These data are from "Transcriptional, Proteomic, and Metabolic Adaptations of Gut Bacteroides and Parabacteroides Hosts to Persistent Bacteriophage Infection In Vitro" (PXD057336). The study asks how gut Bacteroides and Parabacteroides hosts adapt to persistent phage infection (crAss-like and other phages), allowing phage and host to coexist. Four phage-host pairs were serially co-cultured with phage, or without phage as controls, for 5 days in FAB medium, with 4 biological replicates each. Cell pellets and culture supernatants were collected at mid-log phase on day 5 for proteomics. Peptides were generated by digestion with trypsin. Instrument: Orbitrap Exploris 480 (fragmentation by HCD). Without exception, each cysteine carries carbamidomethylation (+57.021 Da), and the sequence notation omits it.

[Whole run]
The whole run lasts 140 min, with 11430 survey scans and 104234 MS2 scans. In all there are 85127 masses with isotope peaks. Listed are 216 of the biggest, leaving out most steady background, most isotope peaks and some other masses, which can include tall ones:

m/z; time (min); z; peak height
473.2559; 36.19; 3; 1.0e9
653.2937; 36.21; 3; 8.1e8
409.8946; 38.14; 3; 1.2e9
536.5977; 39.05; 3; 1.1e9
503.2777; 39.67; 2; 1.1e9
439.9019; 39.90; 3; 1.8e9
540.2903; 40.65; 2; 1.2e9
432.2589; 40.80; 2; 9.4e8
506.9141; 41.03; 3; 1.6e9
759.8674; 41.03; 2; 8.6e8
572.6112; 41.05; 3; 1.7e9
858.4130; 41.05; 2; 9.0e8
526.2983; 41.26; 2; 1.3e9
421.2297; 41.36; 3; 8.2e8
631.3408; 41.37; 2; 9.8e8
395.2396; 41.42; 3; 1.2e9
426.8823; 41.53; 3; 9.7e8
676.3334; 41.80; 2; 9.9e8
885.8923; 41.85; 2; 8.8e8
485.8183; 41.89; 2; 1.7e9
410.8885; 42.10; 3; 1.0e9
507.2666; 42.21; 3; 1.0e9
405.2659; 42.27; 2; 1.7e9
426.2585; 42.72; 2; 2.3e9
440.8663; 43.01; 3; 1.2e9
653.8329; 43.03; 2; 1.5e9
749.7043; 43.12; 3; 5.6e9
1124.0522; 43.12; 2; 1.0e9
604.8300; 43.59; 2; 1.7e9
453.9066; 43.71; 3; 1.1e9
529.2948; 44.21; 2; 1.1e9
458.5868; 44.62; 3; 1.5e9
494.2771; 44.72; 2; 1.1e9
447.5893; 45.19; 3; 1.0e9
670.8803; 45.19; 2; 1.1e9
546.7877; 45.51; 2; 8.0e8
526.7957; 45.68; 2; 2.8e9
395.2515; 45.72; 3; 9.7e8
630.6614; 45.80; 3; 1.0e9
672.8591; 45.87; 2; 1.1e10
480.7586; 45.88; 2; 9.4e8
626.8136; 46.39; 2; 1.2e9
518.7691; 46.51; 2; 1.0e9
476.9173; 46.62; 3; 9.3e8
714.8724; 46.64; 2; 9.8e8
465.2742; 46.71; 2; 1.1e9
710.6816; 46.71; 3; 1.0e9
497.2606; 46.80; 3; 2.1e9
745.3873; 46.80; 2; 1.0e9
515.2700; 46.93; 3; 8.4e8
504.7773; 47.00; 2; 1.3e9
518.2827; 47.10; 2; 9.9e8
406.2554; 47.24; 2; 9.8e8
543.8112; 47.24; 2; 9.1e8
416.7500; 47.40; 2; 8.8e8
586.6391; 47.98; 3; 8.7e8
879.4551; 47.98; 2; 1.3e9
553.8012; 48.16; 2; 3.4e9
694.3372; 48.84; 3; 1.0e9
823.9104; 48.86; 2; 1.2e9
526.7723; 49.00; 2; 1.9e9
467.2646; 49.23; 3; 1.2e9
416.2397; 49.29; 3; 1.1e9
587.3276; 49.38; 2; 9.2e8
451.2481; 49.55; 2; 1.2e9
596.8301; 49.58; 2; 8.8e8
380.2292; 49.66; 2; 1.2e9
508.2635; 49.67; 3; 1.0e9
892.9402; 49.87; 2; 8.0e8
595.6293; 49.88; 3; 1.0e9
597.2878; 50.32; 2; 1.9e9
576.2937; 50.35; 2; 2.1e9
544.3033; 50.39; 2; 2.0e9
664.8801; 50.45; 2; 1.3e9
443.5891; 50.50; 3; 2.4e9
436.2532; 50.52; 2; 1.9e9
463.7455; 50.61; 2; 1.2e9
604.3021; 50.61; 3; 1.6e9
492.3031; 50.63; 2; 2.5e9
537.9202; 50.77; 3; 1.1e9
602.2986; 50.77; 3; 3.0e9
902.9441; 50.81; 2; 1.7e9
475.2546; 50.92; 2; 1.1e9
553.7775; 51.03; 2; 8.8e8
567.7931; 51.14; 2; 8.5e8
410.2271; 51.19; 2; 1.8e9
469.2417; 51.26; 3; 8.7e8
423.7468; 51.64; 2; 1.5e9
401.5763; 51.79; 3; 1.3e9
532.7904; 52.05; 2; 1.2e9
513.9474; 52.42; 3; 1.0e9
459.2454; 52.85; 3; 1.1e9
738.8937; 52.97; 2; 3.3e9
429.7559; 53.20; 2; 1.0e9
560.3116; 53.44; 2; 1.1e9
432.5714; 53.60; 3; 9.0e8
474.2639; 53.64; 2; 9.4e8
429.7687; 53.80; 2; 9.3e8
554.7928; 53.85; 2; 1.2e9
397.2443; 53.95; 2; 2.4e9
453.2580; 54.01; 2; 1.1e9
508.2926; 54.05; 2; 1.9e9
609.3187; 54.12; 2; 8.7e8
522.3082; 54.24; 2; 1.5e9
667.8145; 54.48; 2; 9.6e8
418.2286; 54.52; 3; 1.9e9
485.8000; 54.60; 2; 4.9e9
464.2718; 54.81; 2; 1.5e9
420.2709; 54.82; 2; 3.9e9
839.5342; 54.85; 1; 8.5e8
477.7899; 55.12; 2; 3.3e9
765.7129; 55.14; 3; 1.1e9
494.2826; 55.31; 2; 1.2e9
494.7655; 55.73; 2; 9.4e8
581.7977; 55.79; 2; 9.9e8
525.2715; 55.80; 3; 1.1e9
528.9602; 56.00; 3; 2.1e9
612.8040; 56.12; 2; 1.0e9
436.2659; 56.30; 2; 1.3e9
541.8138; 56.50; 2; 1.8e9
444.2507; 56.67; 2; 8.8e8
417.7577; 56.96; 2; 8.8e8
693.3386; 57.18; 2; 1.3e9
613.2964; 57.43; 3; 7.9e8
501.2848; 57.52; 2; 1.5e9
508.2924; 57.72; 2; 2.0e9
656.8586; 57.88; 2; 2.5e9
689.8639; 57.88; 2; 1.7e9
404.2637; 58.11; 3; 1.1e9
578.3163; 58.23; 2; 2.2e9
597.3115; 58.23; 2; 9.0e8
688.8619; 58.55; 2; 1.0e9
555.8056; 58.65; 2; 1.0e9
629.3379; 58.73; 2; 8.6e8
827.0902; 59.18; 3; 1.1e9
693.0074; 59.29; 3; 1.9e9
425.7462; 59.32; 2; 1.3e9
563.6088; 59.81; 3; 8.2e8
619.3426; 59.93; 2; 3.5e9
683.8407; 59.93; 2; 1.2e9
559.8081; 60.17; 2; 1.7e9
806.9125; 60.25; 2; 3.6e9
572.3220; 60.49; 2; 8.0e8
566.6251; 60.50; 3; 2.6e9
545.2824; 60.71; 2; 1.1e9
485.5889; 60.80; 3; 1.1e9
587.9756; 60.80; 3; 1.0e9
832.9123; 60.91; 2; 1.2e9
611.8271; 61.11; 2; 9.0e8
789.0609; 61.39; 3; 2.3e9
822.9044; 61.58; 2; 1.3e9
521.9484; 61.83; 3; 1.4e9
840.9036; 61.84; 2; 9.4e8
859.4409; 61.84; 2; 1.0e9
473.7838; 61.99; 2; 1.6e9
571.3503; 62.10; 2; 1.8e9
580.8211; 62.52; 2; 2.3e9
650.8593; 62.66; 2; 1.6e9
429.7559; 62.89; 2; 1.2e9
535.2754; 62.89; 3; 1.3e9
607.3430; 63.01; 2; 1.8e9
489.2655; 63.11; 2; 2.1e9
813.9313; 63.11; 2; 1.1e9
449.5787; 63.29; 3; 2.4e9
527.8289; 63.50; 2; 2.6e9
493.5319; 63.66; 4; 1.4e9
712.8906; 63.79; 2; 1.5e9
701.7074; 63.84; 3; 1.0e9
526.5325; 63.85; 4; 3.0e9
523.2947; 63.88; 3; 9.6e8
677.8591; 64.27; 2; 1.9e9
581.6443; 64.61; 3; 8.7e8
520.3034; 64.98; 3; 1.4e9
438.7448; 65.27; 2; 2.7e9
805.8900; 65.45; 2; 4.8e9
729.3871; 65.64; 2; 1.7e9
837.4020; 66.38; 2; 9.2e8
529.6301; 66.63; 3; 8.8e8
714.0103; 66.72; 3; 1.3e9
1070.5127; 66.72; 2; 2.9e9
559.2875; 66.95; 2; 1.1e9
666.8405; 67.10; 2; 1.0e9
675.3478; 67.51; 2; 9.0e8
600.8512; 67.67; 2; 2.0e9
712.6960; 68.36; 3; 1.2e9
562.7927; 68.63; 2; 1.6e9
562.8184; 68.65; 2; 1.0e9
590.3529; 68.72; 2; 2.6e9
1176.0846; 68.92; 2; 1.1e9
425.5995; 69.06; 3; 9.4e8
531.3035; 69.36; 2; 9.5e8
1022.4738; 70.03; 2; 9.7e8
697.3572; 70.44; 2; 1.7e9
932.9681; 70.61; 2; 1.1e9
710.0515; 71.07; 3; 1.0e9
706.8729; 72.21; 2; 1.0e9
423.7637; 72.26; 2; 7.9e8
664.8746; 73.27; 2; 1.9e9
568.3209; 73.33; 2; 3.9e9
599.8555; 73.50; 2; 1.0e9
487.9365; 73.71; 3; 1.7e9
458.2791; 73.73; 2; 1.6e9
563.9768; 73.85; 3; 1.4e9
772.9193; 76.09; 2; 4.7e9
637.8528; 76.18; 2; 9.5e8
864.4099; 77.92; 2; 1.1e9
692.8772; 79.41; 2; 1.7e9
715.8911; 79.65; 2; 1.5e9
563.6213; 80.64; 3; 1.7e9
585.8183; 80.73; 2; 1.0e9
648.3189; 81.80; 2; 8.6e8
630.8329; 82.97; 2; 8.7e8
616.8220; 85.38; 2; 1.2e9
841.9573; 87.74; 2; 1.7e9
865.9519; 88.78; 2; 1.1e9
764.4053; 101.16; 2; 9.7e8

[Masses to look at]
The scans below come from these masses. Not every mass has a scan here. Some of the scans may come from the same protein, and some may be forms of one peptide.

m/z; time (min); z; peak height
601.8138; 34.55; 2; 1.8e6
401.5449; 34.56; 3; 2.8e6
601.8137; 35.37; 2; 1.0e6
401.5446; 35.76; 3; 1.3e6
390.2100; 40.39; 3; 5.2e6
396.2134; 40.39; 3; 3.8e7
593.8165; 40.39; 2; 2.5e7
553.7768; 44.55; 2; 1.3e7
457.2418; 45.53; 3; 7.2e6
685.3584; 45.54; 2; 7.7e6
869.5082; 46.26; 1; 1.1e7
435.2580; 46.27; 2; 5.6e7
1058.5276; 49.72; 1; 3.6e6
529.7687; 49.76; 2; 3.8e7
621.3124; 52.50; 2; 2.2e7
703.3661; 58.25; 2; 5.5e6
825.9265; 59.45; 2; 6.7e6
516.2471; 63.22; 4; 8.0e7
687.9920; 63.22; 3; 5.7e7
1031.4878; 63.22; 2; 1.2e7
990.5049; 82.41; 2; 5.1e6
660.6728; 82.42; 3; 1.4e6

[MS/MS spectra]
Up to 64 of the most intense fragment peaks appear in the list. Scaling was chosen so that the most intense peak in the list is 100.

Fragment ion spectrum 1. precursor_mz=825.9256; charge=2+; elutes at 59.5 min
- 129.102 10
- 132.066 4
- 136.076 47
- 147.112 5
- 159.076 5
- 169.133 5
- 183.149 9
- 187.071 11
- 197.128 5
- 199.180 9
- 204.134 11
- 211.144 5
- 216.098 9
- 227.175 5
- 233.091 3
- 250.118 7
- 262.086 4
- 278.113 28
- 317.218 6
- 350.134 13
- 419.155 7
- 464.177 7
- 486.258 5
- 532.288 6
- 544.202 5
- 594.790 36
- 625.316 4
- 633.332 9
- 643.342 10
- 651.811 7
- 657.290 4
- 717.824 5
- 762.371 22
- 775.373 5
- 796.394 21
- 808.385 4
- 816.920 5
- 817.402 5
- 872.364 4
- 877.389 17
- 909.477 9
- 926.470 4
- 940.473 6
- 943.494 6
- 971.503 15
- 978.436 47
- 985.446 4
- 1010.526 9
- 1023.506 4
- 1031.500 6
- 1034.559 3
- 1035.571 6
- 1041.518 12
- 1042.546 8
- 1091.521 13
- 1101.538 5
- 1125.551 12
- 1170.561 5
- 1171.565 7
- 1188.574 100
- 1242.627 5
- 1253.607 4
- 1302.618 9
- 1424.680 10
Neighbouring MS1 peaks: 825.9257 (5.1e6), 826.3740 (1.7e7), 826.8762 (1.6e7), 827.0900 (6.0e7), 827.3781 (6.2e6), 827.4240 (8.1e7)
Fragment matches: 136.076 -> immonium Y | 199.180 -> a2 | 227.175 -> b2 | 532.288 -> y6 | 633.332 -> y7 | 796.394 -> y8 | 816.920 -> p-H2O 2+ | 909.477 -> y9 | 1010.526 -> y10 | 1125.551 -> y11 | 1253.607 -> y12 | 1424.680 -> y14
Matches: {"ILGNQDTIYTGAAGTR": "50%", "LLGNQDTIYTGAAGTR": "50%"}
The sequence fits with Ile and with Leu.
Likely interfering peptide: GEYNPITDNDSELGK, charge 2, m/z 826.37; its peaks: 147.112 -> y1 | 187.071 -> b2 | 204.134 -> y2 | 317.218 -> y3 | 350.134 -> b3 | 464.177 -> b4 | 877.389 -> y8 | 978.436 -> y9 | 1091.521 -> y10 | 1188.574 -> y11 | 1302.618 -> y12

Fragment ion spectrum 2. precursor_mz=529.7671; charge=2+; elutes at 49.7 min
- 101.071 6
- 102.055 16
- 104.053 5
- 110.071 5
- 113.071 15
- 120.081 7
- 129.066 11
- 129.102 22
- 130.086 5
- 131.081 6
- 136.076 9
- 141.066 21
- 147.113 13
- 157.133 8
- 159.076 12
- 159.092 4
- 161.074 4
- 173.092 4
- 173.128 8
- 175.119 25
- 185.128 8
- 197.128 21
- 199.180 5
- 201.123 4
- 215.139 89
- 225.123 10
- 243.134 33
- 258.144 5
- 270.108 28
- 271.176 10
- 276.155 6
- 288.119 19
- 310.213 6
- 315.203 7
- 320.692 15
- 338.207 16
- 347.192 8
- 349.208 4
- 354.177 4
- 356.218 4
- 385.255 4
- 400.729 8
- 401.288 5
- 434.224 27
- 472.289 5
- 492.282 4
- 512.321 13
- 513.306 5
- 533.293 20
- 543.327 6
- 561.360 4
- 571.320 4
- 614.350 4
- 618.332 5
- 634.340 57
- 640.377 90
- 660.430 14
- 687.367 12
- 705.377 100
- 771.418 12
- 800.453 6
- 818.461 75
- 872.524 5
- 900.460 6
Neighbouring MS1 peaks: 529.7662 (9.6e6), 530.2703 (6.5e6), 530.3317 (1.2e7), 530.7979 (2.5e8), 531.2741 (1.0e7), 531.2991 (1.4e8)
Fragment matches: 102.055 -> immonium E | 104.053 -> immonium M | 131.081 -> a2 | 141.066 -> b2-H2O | 159.076 -> b2 | 175.119 -> y1 | 270.108 -> b3-H2O | 271.176 -> y2-NH3 | 288.119 -> b3 | 320.692 -> y6 2+ | 385.255 -> y3 | 472.289 -> y4 | 543.327 -> y5 | 640.377 -> y6 | 771.418 -> y7 | 900.460 -> y8
Matches: {"GTEMPASPIR": "99%"}

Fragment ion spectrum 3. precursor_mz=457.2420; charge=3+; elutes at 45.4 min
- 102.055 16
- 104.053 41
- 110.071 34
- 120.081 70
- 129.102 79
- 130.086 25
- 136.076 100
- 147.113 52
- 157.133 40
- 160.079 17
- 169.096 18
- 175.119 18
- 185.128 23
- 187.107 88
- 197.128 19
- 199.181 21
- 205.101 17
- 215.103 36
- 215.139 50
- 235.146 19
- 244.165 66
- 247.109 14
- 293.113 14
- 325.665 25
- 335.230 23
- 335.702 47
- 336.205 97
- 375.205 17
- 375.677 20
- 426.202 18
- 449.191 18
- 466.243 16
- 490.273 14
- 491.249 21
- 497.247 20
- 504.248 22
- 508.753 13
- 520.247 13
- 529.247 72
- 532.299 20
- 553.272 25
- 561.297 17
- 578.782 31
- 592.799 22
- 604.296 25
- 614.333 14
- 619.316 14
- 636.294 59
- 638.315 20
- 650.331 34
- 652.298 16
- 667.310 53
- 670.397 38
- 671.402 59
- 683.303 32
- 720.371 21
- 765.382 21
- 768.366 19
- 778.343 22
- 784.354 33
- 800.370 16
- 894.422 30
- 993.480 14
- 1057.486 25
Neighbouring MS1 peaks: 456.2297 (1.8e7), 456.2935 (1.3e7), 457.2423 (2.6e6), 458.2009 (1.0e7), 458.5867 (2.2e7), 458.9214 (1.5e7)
Fragment matches: 102.055 -> immonium E | 136.076 -> immonium Y | 175.119 -> y1 | 325.665 -> y6 2+ | 466.243 -> y4 | 553.272 -> y5 | 650.331 -> y6
Matches: {"KVLEYSPSAGYR": "90%"}
Likely interfering peptide: M[Oxidation]TYEMPK, charge 2, m/z 458.20; its peaks: 147.113 -> y1 | 244.165 -> y2 | 375.205 -> y3 | 504.248 -> y4 | 667.310 -> y5 | 768.366 -> y6

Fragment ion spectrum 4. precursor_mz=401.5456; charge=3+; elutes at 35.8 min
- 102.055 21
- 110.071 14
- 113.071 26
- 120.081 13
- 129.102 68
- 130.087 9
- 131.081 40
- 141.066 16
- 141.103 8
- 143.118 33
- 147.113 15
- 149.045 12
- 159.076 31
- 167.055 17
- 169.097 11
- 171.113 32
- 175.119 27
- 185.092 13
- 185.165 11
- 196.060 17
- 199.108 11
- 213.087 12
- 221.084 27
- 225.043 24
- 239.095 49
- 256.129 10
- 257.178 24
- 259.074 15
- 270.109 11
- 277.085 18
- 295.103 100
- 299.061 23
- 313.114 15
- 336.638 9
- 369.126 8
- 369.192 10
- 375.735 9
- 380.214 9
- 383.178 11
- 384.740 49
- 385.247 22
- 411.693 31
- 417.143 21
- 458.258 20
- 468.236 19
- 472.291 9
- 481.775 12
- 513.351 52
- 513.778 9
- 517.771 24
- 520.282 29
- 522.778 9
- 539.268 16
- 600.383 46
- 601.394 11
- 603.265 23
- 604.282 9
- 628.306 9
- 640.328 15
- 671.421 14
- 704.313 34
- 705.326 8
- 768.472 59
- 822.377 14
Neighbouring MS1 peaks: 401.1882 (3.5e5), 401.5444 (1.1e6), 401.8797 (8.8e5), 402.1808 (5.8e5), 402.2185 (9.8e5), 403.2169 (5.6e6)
Fragment matches: 102.055 -> immonium E | 129.102 -> y1-H2O | 130.087 -> y1-NH3 | 131.081 -> a2 | 141.066 -> b2-H2O | 147.113 -> y1 | 159.076 -> b2 | 256.129 -> internal PAS | 257.178 -> y4 2+ | 270.109 -> b3-H2O | 375.735 -> y7-H2O 2+ | 380.214 -> p-CH4SO 3+ | 384.740 -> y7 2+ | 417.143 -> b4-H2O | 458.258 -> y8 2+ | 513.351 -> y4 | 513.778 -> y9-H2O 2+ | 522.778 -> y9 2+ | 600.383 -> y5 | 671.421 -> y6 | 768.472 -> y7
Matches: {"GTEM[Oxidation]PASPIRK": "99%"}

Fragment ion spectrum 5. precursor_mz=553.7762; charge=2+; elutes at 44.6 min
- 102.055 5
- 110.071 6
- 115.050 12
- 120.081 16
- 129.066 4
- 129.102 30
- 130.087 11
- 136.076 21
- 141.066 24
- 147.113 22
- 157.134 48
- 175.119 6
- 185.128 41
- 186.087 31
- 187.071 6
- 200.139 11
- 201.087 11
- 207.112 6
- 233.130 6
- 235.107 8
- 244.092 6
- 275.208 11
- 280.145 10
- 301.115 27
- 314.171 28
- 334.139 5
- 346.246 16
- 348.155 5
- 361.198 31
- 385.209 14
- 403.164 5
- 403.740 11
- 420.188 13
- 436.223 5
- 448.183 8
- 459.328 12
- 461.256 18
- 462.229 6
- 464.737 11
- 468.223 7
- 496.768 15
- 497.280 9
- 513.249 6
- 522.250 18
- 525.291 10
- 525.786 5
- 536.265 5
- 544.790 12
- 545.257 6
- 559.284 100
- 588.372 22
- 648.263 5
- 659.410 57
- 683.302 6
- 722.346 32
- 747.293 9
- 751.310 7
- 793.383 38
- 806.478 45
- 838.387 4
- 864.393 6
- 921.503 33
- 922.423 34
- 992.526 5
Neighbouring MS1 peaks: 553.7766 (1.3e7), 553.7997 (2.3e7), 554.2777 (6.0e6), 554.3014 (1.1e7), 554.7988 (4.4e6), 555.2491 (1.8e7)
Fragment matches: 102.055 -> immonium E | 136.076 -> immonium Y | 157.134 -> a2 | 185.128 -> b2 | 280.145 -> y5 2+ | 314.171 -> b3 | 385.209 -> b4 | 462.229 -> y4 | 559.284 -> y5 | 722.346 -> y6 | 793.383 -> y7 | 922.423 -> y8
Matches: {"ALEAYPGRTE": "85%"}
Likely interfering peptide: GGADFAEIAKK, charge 2, m/z 553.79; its peaks: 115.050 -> b2 | 147.113 -> y1 | 186.087 -> b3 | 275.208 -> y2 | 301.115 -> b4 | 346.246 -> y3 | 448.183 -> b5 | 459.328 -> y4 | 588.372 -> y5 | 648.263 -> b7 | 659.410 -> y6 | 806.478 -> y7 | 921.503 -> y8

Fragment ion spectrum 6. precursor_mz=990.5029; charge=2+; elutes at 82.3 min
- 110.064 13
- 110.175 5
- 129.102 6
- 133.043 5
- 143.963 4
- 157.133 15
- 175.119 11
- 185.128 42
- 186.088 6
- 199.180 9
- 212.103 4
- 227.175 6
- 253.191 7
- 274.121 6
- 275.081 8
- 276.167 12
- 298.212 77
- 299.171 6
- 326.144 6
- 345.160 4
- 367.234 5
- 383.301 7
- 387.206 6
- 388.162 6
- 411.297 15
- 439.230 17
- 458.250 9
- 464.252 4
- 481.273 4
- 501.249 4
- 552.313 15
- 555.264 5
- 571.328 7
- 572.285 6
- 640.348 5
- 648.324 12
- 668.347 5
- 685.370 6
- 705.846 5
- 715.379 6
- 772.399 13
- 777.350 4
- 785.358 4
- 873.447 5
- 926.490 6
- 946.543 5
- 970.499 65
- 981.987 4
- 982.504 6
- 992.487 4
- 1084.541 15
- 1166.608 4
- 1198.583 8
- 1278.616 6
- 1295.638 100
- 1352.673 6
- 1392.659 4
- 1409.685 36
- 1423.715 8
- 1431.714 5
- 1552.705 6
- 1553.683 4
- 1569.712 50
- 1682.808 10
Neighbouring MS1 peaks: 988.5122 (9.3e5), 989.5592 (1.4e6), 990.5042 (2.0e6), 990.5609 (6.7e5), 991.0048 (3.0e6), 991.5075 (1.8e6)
Fragment matches: 133.043 -> immonium C(cam) | 157.133 -> a2 | 175.119 -> y1 | 185.128 -> b2 | 199.180 -> internal IL-CO | 212.103 -> internal NP | 227.175 -> internal IL | 274.121 -> internal IC | 275.081 -> internal CN | 276.167 -> y2 | 298.212 -> b3 | 326.144 -> internal NPN | 383.301 -> a4 | 387.206 -> internal LIC | 388.162 -> internal ICN | 411.297 -> b4 | 439.230 -> y3 | 501.249 -> internal LICN | 552.313 -> y4 | 571.328 -> b5 | 648.324 -> y11 2+ | 668.347 -> b6-NH3 | 685.370 -> b6 | 715.379 -> y5 | 772.399 -> y6 | 785.358 -> y13 2+ | 873.447 -> y7 | 970.499 -> y8 | 981.987 -> p-NH3 2+ | 1084.541 -> y9 | 1198.583 -> y10 | 1278.616 -> y11-NH3 | 1295.638 -> y11 | 1392.659 -> y12-NH3 | 1409.685 -> y12 | 1569.712 -> y13 | 1682.808 -> y14
Matches: {"AILICNPNNPTGYLYTR": "99%"}

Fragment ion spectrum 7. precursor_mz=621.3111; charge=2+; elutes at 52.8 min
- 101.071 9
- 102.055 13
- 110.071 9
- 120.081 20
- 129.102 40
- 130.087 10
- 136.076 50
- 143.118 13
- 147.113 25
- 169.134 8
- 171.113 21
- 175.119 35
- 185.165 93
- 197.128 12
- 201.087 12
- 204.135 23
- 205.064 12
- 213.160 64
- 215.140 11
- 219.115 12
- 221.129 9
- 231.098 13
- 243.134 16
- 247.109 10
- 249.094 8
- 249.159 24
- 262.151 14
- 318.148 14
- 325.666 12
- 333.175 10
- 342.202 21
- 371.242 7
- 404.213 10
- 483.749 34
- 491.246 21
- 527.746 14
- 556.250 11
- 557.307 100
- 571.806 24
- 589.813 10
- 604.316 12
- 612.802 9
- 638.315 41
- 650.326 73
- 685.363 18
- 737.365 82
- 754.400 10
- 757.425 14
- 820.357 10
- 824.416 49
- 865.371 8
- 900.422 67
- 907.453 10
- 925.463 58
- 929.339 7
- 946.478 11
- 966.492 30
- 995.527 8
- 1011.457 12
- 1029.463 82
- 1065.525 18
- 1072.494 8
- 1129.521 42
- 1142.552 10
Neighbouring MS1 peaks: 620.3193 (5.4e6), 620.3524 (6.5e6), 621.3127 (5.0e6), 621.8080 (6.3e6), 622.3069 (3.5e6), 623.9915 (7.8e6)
Against scan 3, this peptide measures about 128.10 Da lighter. Shared peaks include scan 3's y1, y6 and y6 2+.
Fragment matches: 102.055 -> immonium E | 136.076 -> immonium Y | 175.119 -> y1 | 185.165 -> a2 | 213.160 -> b2 | 325.666 -> y6 2+ | 342.202 -> b3 | 612.802 -> p-NH3 2+ | 650.326 -> y6 | 737.365 -> y7 | 900.422 -> y8 | 1011.457 -> y9-H2O | 1029.463 -> y9 | 1142.552 -> y10
Matches: {"VLEYSPSAGYR": "99%"}
Likely interfering peptide: IGM[Oxidation]TSVFSAEGK, charge 2, m/z 621.81; its peaks: 147.113 -> y1 | 171.113 -> b2 | 204.135 -> y2 | 318.148 -> b3 | 333.175 -> y3 | 404.213 -> y4 | 491.246 -> y5 | 638.315 -> y6 | 824.416 -> y8 | 925.463 -> y9 | 1072.494 -> y10 | 1129.521 -> y11

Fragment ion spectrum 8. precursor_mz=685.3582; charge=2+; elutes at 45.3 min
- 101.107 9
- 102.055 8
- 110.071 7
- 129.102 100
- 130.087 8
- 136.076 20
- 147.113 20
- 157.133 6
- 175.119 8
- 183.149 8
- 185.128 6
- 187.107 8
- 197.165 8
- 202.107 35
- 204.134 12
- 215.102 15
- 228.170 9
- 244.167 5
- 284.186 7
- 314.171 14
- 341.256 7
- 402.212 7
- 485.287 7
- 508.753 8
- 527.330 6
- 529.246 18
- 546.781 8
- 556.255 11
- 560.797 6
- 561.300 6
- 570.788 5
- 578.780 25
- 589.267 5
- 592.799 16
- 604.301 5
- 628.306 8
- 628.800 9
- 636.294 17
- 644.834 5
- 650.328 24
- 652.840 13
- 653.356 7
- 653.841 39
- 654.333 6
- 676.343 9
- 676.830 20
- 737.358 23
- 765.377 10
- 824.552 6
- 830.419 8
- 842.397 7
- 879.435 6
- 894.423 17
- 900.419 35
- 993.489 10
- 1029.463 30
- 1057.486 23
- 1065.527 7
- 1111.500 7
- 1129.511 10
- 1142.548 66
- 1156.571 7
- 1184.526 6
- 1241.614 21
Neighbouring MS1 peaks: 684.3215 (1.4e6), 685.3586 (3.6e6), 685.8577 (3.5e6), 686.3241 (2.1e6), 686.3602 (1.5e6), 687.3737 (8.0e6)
Against scan 7, this peptide measures about 128.09 Da heavier. The peaks in common include scan 7's y1, y6, y7, y8, y9 and y10. Moved by the same mass: scan 7's b2 to 341.256 (b3 here).
Fragment matches: 101.107 -> a1 | 102.055 -> immonium E | 136.076 -> immonium Y | 175.119 -> y1 | 228.170 -> b2 | 341.256 -> b3 | 650.328 -> y6 | 737.358 -> y7 | 900.419 -> y8 | 1029.463 -> y9 | 1142.548 -> y10 | 1241.614 -> y11
Matches: {"KVLEYSPSAGYR": "99%"}
Likely interfering peptide: VDVYEDKDM[Oxidation]LK, charge 2, m/z 685.83; its peaks: 147.113 -> y1 | 215.102 -> b2 | 314.171 -> b3 | 765.377 -> y6 | 894.423 -> y7 | 1057.486 -> y8

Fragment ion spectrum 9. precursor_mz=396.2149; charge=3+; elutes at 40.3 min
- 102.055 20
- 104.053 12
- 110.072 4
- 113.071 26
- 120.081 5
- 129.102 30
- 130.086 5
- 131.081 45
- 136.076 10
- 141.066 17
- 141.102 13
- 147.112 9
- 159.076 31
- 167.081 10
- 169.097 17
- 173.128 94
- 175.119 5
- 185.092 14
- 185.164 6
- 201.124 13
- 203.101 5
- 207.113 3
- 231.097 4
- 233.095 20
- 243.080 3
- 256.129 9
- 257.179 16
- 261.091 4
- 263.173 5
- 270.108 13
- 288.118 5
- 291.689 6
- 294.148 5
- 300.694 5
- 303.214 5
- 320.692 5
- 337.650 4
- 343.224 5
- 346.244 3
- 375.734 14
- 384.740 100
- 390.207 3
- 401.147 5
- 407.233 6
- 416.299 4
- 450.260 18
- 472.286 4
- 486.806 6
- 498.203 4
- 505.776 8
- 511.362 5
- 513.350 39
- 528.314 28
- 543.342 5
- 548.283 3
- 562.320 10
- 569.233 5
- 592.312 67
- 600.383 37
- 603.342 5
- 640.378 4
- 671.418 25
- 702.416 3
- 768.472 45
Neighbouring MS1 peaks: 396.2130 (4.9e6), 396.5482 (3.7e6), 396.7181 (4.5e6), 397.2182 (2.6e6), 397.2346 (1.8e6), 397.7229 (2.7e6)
Against scan 4, this peptide measures about 15.99 Da lighter. The peaks in common include that scan's b2, y1, y4, y4 2+, y5, y6, y7 and y7 2+. Moved by the same mass, divided by the ion's charge: that scan's y8 2+ to 450.260.
Fragment matches: 102.055 -> immonium E | 104.053 -> immonium M | 129.102 -> y1-H2O | 130.086 -> y1-NH3 | 131.081 -> a2 | 141.066 -> b2-H2O | 141.102 -> internal PA-CO | 147.112 -> y1 | 159.076 -> b2 | 167.081 -> internal SP-H2O | 169.097 -> internal PA | 185.092 -> internal SP | 203.101 -> internal TE-CO | 231.097 -> internal TE | 233.095 -> internal EM-CO | 243.080 -> internal EM-H2O | 256.129 -> internal PAS | 257.179 -> y4 2+ | 261.091 -> internal EM | 270.108 -> b3-H2O | 288.118 -> b3 | 291.689 -> y5-H2O 2+ | 300.694 -> y5 2+ | 303.214 -> y2 | 375.734 -> y7-H2O 2+ | 384.740 -> y7 2+ | 390.207 -> p-H2O 3+ | 401.147 -> b4-H2O | 416.299 -> y3 | 450.260 -> y8 2+ | 498.203 -> b5-H2O | 505.776 -> y9-H2O 2+ | 513.350 -> y4 | 569.233 -> b6-H2O | 600.383 -> y5 | 671.418 -> y6 | 768.472 -> y7
Matches: {"GTEMPASPIRK": "99%"}

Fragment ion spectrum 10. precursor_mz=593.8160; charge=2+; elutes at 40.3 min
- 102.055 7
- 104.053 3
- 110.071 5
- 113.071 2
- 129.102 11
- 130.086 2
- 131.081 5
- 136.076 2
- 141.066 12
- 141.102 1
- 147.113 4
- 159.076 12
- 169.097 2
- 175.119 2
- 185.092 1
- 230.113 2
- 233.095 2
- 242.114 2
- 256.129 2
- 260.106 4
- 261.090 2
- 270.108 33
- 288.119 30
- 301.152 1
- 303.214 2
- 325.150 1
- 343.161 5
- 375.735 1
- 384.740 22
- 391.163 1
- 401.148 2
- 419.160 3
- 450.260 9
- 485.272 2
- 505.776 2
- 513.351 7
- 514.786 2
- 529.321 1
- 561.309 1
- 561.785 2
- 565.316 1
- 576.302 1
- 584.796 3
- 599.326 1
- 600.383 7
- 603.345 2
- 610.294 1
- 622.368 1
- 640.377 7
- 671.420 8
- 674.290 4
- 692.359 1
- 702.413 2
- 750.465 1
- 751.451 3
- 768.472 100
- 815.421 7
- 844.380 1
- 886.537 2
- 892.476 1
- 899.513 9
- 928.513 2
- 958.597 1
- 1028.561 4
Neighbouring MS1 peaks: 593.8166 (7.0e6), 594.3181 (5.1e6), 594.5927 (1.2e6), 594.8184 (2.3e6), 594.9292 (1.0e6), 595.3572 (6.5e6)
The same neutral mass as scan 9, at another charge and at about the same time. Recurring here: scan 9's y1, y2, y4, y5, y6, y7, y7 2+ and y8 2+.
Fragment matches: 102.055 -> immonium E | 104.053 -> immonium M | 129.102 -> y1-H2O | 130.086 -> y1-NH3 | 131.081 -> a2 | 141.066 -> b2-H2O | 141.102 -> internal PA-CO | 147.113 -> y1 | 159.076 -> b2 | 169.097 -> internal PA | 185.092 -> internal SP | 233.095 -> internal EM-CO | 256.129 -> internal PAS | 261.090 -> internal EM | 270.108 -> b3-H2O | 288.119 -> b3 | 303.214 -> y2 | 375.735 -> y7-H2O 2+ | 384.740 -> y7 2+ | 391.163 -> a4 | 401.148 -> b4-H2O | 419.160 -> b4 | 450.260 -> y8 2+ | 505.776 -> y9-H2O 2+ | 513.351 -> y4 | 514.786 -> y9 2+ | 600.383 -> y5 | 622.368 -> internal PASPIR | 671.420 -> y6 | 750.465 -> y7-H2O | 751.451 -> y7-NH3 | 768.472 -> y7 | 899.513 -> y8 | 1028.561 -> y9
Matches: {"GTEMPASPIRK": "99%"}
Likely interfering peptide: SAAAALVGAEKAK, charge 2, m/z 593.84; its peaks: 230.113 -> b3 | 301.152 -> b4 | 485.272 -> b6 | 603.345 -> y6 | 702.413 -> y7 | 886.537 -> y9

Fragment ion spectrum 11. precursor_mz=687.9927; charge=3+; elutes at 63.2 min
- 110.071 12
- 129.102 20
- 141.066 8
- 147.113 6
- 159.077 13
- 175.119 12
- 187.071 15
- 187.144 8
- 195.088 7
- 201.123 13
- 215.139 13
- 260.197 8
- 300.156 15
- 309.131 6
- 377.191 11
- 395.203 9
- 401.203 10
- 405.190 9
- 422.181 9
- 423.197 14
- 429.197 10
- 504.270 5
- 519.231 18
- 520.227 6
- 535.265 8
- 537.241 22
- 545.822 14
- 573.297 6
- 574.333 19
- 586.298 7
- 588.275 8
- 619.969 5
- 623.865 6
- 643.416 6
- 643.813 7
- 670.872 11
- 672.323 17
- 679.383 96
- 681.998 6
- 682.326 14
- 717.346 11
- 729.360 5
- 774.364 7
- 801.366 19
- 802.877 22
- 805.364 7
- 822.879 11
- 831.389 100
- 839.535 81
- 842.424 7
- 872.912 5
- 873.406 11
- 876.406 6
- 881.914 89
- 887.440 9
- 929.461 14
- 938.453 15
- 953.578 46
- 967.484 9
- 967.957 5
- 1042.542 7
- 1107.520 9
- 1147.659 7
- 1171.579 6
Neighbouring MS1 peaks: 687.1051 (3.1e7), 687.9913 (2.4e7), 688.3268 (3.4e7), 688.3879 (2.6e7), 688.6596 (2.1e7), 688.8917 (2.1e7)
Fragment matches: 110.071 -> immonium H | 159.077 -> a2 | 175.119 -> y1 | 187.071 -> b2 | 187.144 -> internal LT-CO | 215.139 -> internal LT | 300.156 -> b3 | 377.191 -> internal KEH-H2O | 395.203 -> internal KEH | 401.203 -> b4 | 422.181 -> y3 | 535.265 -> y4 | 586.298 -> y9 2+ | 588.275 -> y15 3+ | 643.813 -> y10 2+ | 672.323 -> y5 | 717.346 -> y11 2+ | 774.364 -> y12 2+ | 801.366 -> y6 | 802.877 -> y13 2+ | 822.879 -> y14-NH3 2+ | 831.389 -> y14 2+ | 872.912 -> y15-H2O 2+ | 873.406 -> y15-NH3 2+ | 881.914 -> y15 2+ | 929.461 -> y7 | 938.453 -> y16 2+ | 1042.542 -> y8 | 1171.579 -> y9
Matches: {"ADLTGGNFDELKEHICSR": "99%"}
Likely interfering peptide: EVGHNPVLLLER, charge 2, m/z 688.39; its peaks: 423.197 -> b4 | 537.241 -> b5 | 643.416 -> y5 | 839.535 -> y7 | 953.578 -> y8 | 1147.659 -> y10

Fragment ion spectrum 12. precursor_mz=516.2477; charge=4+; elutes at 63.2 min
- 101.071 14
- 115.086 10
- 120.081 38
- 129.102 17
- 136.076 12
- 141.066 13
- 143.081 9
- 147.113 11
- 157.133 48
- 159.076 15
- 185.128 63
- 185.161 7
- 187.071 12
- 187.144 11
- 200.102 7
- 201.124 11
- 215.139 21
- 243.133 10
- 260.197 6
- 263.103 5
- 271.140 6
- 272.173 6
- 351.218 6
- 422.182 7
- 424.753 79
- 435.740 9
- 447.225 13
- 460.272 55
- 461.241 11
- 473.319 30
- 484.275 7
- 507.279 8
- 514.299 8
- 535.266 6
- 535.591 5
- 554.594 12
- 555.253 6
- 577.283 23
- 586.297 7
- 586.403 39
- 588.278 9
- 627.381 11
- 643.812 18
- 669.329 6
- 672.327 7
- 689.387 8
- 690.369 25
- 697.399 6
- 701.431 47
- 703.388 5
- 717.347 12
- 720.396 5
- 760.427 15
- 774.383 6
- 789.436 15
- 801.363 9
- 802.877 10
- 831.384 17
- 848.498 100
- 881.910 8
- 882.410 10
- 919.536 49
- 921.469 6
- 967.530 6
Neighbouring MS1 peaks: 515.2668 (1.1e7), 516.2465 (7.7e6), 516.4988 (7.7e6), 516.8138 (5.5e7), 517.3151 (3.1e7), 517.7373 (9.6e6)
The same neutral mass as scan 11, in a different charge state and at about the same time. Shared peaks include scan 11's y6, y9 2+, y10 2+, y11 2+, y13 2+, y14 2+, y15 2+ and y15 3+.
Fragment matches: 120.081 -> immonium F | 159.076 -> a2 | 187.071 -> b2 | 422.182 -> y3 | 535.266 -> y4 | 535.591 -> y13 3+ | 554.594 -> y14 3+ | 586.297 -> y9 2+ | 588.278 -> y15 3+ | 643.812 -> y10 2+ | 672.327 -> y5 | 717.347 -> y11 2+ | 801.363 -> y6 | 802.877 -> y13 2+ | 831.384 -> y14 2+ | 881.910 -> y15 2+ | 882.410 -> y15 2+ isotope
Matches: {"ADLTGGNFDELKEHICSR": "99%"}
Likely interfering peptide: IAFDLGLRK, charge 2, m/z 516.81; its peaks: 147.113 -> y1 | 185.128 -> b2 | 447.225 -> b4 | 473.319 -> y4 | 586.403 -> y5 | 701.431 -> y6 | 848.498 -> y7 | 919.536 -> y8

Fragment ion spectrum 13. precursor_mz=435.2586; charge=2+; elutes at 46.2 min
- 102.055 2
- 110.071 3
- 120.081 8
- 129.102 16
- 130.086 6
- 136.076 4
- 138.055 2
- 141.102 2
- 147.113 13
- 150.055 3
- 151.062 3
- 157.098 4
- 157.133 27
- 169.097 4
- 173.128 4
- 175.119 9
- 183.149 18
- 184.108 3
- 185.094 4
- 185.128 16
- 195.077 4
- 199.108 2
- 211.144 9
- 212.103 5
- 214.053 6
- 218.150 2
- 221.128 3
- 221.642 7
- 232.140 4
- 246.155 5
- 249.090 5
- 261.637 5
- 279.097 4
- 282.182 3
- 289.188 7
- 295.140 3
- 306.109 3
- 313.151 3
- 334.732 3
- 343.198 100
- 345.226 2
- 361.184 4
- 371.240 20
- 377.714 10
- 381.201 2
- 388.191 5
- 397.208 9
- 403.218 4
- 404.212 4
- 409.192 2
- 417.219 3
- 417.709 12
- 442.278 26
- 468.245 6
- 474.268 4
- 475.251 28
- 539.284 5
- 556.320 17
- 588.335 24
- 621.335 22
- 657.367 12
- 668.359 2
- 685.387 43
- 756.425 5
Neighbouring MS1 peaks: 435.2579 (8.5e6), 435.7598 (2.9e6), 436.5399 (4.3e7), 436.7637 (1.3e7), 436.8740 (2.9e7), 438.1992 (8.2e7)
Fragment matches: 129.102 -> y1-H2O | 130.086 -> y1-NH3 | 141.102 -> internal AP-CO | 147.113 -> y1 | 157.133 -> a2 | 169.097 -> internal AP | 183.149 -> internal PL-CO | 185.128 -> b2 | 211.144 -> internal PL | 218.150 -> y2 | 282.182 -> b3 | 289.188 -> y3 | 343.198 -> y7 2+ | 397.208 -> internal PLAD | 404.212 -> y4 | 468.245 -> internal PLADA | 475.251 -> y5 | 539.284 -> internal PLADAA | 588.335 -> y6 | 668.359 -> y7-NH3 | 685.387 -> y7 | 756.425 -> y8
Matches: {"LAPLADAAK": "99%"}

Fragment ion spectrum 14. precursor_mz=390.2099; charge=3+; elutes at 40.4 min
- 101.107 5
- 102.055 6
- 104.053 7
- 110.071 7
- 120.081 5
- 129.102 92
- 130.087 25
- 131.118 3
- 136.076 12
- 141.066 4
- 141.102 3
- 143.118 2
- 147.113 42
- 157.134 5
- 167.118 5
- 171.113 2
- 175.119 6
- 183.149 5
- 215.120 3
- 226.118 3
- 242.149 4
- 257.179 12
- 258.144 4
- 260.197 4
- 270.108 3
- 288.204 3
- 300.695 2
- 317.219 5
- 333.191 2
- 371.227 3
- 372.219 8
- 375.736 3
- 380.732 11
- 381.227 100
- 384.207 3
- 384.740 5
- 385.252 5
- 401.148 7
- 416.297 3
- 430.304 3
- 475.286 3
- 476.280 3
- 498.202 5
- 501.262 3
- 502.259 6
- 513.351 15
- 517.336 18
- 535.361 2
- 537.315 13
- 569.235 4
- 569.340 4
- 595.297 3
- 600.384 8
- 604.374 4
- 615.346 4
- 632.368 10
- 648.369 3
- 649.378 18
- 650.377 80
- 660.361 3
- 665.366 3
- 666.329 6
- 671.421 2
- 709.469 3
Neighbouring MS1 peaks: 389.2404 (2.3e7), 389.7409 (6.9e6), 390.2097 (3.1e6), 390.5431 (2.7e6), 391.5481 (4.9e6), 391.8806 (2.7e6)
Fragment matches: 101.107 -> immonium K | 102.055 -> immonium E | 104.053 -> immonium M | 129.102 -> y1-H2O | 130.087 -> y1-NH3 | 141.066 -> b2 | 147.113 -> y1 | 257.179 -> y4 2+ | 270.108 -> b3 | 300.695 -> y5 2+ | 375.736 -> y7-H2O 2+ | 384.207 -> p-H2O 3+ | 384.740 -> y7 2+ | 401.148 -> b4 | 416.297 -> y3 | 498.202 -> b5 | 513.351 -> y4 | 569.235 -> b6 | 600.384 -> y5 | 671.421 -> y6
Matches: {"GT[Dehydrated]EMPASPIRK": "50%", "GTE[Dehydrated]MPASPIRK": "35%"}
Positional isomers that this scan does not fully resolve.

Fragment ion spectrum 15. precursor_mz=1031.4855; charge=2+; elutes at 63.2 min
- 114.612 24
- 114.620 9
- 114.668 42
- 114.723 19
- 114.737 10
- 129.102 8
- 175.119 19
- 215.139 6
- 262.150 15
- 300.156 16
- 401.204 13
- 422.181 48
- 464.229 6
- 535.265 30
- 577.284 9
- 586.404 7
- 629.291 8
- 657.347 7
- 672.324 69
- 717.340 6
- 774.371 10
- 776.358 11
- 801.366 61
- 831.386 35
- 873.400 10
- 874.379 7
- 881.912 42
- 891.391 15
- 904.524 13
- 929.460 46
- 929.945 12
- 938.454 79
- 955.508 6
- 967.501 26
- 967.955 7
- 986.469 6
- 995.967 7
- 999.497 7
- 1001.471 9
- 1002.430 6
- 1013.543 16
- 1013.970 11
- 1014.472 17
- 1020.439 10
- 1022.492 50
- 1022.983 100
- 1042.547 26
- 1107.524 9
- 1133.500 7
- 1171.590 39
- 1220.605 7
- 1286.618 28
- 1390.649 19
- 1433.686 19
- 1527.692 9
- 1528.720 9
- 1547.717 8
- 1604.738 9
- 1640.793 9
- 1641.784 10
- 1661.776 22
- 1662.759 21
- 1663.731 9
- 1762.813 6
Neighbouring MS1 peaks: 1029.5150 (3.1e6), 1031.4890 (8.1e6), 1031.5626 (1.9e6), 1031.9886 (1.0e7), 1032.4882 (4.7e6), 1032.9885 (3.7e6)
Same neutral mass as scan 11, in a different charge state and at about the same time. Shared peaks include that scan's y7, y8, y9, y11 2+, y12 2+, y14 2+, y15 2+ and y16 2+.
Fragment matches: 175.119 -> y1 | 215.139 -> internal LT | 262.150 -> y2 | 300.156 -> b3 | 401.204 -> b4 | 422.181 -> y3 | 535.265 -> y4 | 629.291 -> b7 | 672.324 -> y5 | 717.340 -> y11 2+ | 774.371 -> y12 2+ | 776.358 -> b8 | 801.366 -> y6 | 831.386 -> y14 2+ | 873.400 -> y15-NH3 2+ | 881.912 -> y15 2+ | 891.391 -> b9 | 929.460 -> y7 | 929.945 -> y16-NH3 2+ | 938.454 -> y16 2+ | 995.967 -> y17 2+ | 1022.983 -> p-NH3 2+ | 1042.547 -> y8 | 1133.500 -> b11 | 1171.590 -> y9 | 1286.618 -> y10 | 1390.649 -> b13 | 1433.686 -> y11 | 1527.692 -> b14 | 1547.717 -> y12 | 1604.738 -> y13 | 1640.793 -> b15 | 1641.784 -> b15 isotope | 1661.776 -> y14 | 1762.813 -> y15
Matches: {"ADLTGGNFDELKEHICSR": "99%"}

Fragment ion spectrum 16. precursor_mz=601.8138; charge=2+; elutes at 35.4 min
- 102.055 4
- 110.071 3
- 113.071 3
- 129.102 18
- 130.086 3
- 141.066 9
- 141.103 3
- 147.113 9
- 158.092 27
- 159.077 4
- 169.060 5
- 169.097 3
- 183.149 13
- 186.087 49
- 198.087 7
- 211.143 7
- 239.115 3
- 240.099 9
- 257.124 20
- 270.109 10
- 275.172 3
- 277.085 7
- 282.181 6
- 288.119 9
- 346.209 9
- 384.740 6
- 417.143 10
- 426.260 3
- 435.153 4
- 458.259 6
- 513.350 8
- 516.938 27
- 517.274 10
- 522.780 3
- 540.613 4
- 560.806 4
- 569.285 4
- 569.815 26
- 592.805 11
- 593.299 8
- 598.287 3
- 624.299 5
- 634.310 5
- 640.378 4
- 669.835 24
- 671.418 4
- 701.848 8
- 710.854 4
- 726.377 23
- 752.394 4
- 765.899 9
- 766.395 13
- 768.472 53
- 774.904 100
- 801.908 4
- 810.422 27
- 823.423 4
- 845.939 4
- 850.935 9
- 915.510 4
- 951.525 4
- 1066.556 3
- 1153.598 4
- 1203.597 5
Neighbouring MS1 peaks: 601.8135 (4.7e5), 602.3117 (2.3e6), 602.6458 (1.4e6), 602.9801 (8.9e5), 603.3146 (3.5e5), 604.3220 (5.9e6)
Same neutral mass as scan 4, at another charge and at about the same time. The peaks in common include that scan's b2, y1, y4, y6, y7, y7 2+, y8 2+ and y9 2+.
Fragment matches: 102.055 -> immonium E | 129.102 -> y1-H2O | 130.086 -> y1-NH3 | 141.066 -> b2-H2O | 147.113 -> y1 | 159.077 -> b2 | 270.109 -> b3-H2O | 288.119 -> b3 | 384.740 -> y7 2+ | 417.143 -> b4-H2O | 426.260 -> y8-CH4SO 2+ | 435.153 -> b4 | 458.259 -> y8 2+ | 513.350 -> y4 | 522.780 -> y9 2+ | 569.815 -> p-CH4SO 2+ | 592.805 -> p-H2O 2+ | 593.299 -> p-NH3 2+ | 671.418 -> y6 | 768.472 -> y7 | 915.510 -> y8
Matches: {"GTEM[Oxidation]PASPIRK": "99%"}
Likely interfering peptide: NAAPLANSDKAKYDAQK, charge 3, m/z 602.31; its peaks: 186.087 -> b2 | 257.124 -> b3 | 275.172 -> y2 | 346.209 -> y3 | 624.299 -> y5 | 752.394 -> y6 | 951.525 -> y8 | 1066.556 -> y9

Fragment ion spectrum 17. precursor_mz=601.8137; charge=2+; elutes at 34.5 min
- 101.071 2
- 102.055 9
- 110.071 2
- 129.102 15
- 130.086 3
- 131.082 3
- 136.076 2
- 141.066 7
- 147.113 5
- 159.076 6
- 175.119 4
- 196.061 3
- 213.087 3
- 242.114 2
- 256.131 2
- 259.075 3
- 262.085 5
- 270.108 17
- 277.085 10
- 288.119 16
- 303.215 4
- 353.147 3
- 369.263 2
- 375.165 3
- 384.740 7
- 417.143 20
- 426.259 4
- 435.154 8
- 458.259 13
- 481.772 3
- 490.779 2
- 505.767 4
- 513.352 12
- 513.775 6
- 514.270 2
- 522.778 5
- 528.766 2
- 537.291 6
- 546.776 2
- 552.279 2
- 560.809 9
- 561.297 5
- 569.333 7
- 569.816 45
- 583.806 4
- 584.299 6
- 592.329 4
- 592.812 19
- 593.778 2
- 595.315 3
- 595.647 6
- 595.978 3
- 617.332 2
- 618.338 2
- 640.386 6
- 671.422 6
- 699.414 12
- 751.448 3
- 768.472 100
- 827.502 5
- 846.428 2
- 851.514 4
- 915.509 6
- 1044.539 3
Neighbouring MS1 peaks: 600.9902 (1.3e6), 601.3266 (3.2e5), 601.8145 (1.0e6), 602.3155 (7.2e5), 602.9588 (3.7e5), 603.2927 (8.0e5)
The same precursor as scan 16. Recurring here: scan 16's y1, y4, y6, y7, y7 2+, y8, y8 2+ and y9 2+.
Fragment matches: 102.055 -> immonium E | 129.102 -> y1-H2O | 130.086 -> y1-NH3 | 131.082 -> a2 | 141.066 -> b2-H2O | 147.113 -> y1 | 159.076 -> b2 | 256.131 -> internal PAS | 259.075 -> internal EM[Oxidation]-H2O | 270.108 -> b3-H2O | 277.085 -> internal EM[Oxidation] | 288.119 -> b3 | 303.215 -> y2 | 384.740 -> y7 2+ | 417.143 -> b4-H2O | 426.259 -> y8-CH4SO 2+ | 435.154 -> b4 | 458.259 -> y8 2+ | 490.779 -> y9-CH4SO 2+ | 513.352 -> y4 | 513.775 -> y9-H2O 2+ | 514.270 -> y9-NH3 2+ | 522.778 -> y9 2+ | 528.766 -> b10 2+ | 569.816 -> p-CH4SO 2+ | 592.812 -> p-H2O 2+ | 671.422 -> y6 | 751.448 -> y7-NH3 | 768.472 -> y7 | 851.514 -> y8-CH4SO | 915.509 -> y8 | 1044.539 -> y9
Matches: {"GTEM[Oxidation]PASPIRK": "99%"}

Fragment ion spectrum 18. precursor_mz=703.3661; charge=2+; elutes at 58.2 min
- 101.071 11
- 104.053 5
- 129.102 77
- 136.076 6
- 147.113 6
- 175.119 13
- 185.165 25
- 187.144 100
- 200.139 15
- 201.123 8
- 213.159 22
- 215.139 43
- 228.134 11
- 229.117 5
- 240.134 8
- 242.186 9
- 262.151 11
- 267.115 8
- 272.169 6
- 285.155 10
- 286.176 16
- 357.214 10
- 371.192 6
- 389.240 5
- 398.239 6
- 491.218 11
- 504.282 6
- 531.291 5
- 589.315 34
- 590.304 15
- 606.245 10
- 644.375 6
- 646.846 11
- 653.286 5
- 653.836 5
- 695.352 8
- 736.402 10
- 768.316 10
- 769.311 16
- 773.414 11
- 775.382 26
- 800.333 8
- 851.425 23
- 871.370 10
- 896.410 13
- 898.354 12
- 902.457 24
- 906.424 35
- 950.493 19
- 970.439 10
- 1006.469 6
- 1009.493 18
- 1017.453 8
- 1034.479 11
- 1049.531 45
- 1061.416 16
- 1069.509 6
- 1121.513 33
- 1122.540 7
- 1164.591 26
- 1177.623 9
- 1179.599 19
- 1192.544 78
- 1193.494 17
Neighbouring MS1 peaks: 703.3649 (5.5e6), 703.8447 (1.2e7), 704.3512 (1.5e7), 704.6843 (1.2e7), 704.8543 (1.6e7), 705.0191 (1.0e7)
Fragment matches: 175.119 -> y1 | 201.123 -> a2 | 229.117 -> b2 | 357.214 -> b3 | 504.282 -> b4 | 531.291 -> y4 | 589.315 -> y9 2+ | 644.375 -> y5 | 653.836 -> y10 2+ | 773.414 -> y6 | 902.457 -> y7 | 1049.531 -> y8 | 1177.623 -> y9
Matches: {"VEKFEELINER": "90%"}
Likely interfering peptide: TIASQMADAELEK, charge 2, m/z 703.84; its peaks: 147.113 -> y1 | 215.139 -> b2 | 286.176 -> b3 | 389.240 -> y3 | 775.382 -> y7 | 906.424 -> y8 | 1034.479 -> y9 | 1121.513 -> y10 | 1192.544 -> y11

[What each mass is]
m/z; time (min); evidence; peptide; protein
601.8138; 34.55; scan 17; GTEM[Oxidation]PASPIRK; aspC
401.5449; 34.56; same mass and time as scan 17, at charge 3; GTEM[Oxidation]PASPIRK; aspC
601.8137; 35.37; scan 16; GTEM[Oxidation]PASPIRK; aspC
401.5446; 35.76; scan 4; GTEM[Oxidation]PASPIRK; aspC
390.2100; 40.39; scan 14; GT[Dehydrated]EMPASPIRK (site uncertain); aspC
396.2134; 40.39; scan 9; GTEMPASPIRK; aspC
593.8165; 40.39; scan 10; GTEMPASPIRK; aspC
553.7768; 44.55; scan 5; ALEAYPGRTE; aspC
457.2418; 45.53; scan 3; KVLEYSPSAGYR; aspC
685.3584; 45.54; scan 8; KVLEYSPSAGYR; aspC
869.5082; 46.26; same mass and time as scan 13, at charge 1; LAPLADAAK; aspC
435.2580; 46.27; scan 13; LAPLADAAK; aspC
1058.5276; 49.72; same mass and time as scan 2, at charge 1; GTEMPASPIR; aspC
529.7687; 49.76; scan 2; GTEMPASPIR; aspC
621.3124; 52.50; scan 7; VLEYSPSAGYR; aspC
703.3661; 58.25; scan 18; VEKFEELINER; aspC
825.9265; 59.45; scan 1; ILGNQDTIYTGAAGTR (I or L uncertain); Pectinesterase (A0A6N2WAB8)
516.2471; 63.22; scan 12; ADLTGGNFDELKEHICSR; MBL fold metallo-hydrolase (A0A4Q5HDJ4)
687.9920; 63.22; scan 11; ADLTGGNFDELKEHICSR; MBL fold metallo-hydrolase (A0A4Q5HDJ4)
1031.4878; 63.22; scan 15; ADLTGGNFDELKEHICSR; MBL fold metallo-hydrolase (A0A4Q5HDJ4)
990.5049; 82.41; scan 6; AILICNPNNPTGYLYTR; aspC
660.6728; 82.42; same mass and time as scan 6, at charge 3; AILICNPNNPTGYLYTR; aspC

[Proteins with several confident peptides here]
- Scans 2, 3, 4, 5, 6, 7, 8, 9, 10, 13, 14, 16, 17 and 18: 8 peptides of Aspartate aminotransferase (aspC, A0A6N2W3U1, Bacteroides intestinalis). These scans cover residues 8-27, 59-70, 153-163, 166-182 and 390-399 of its 399 residues.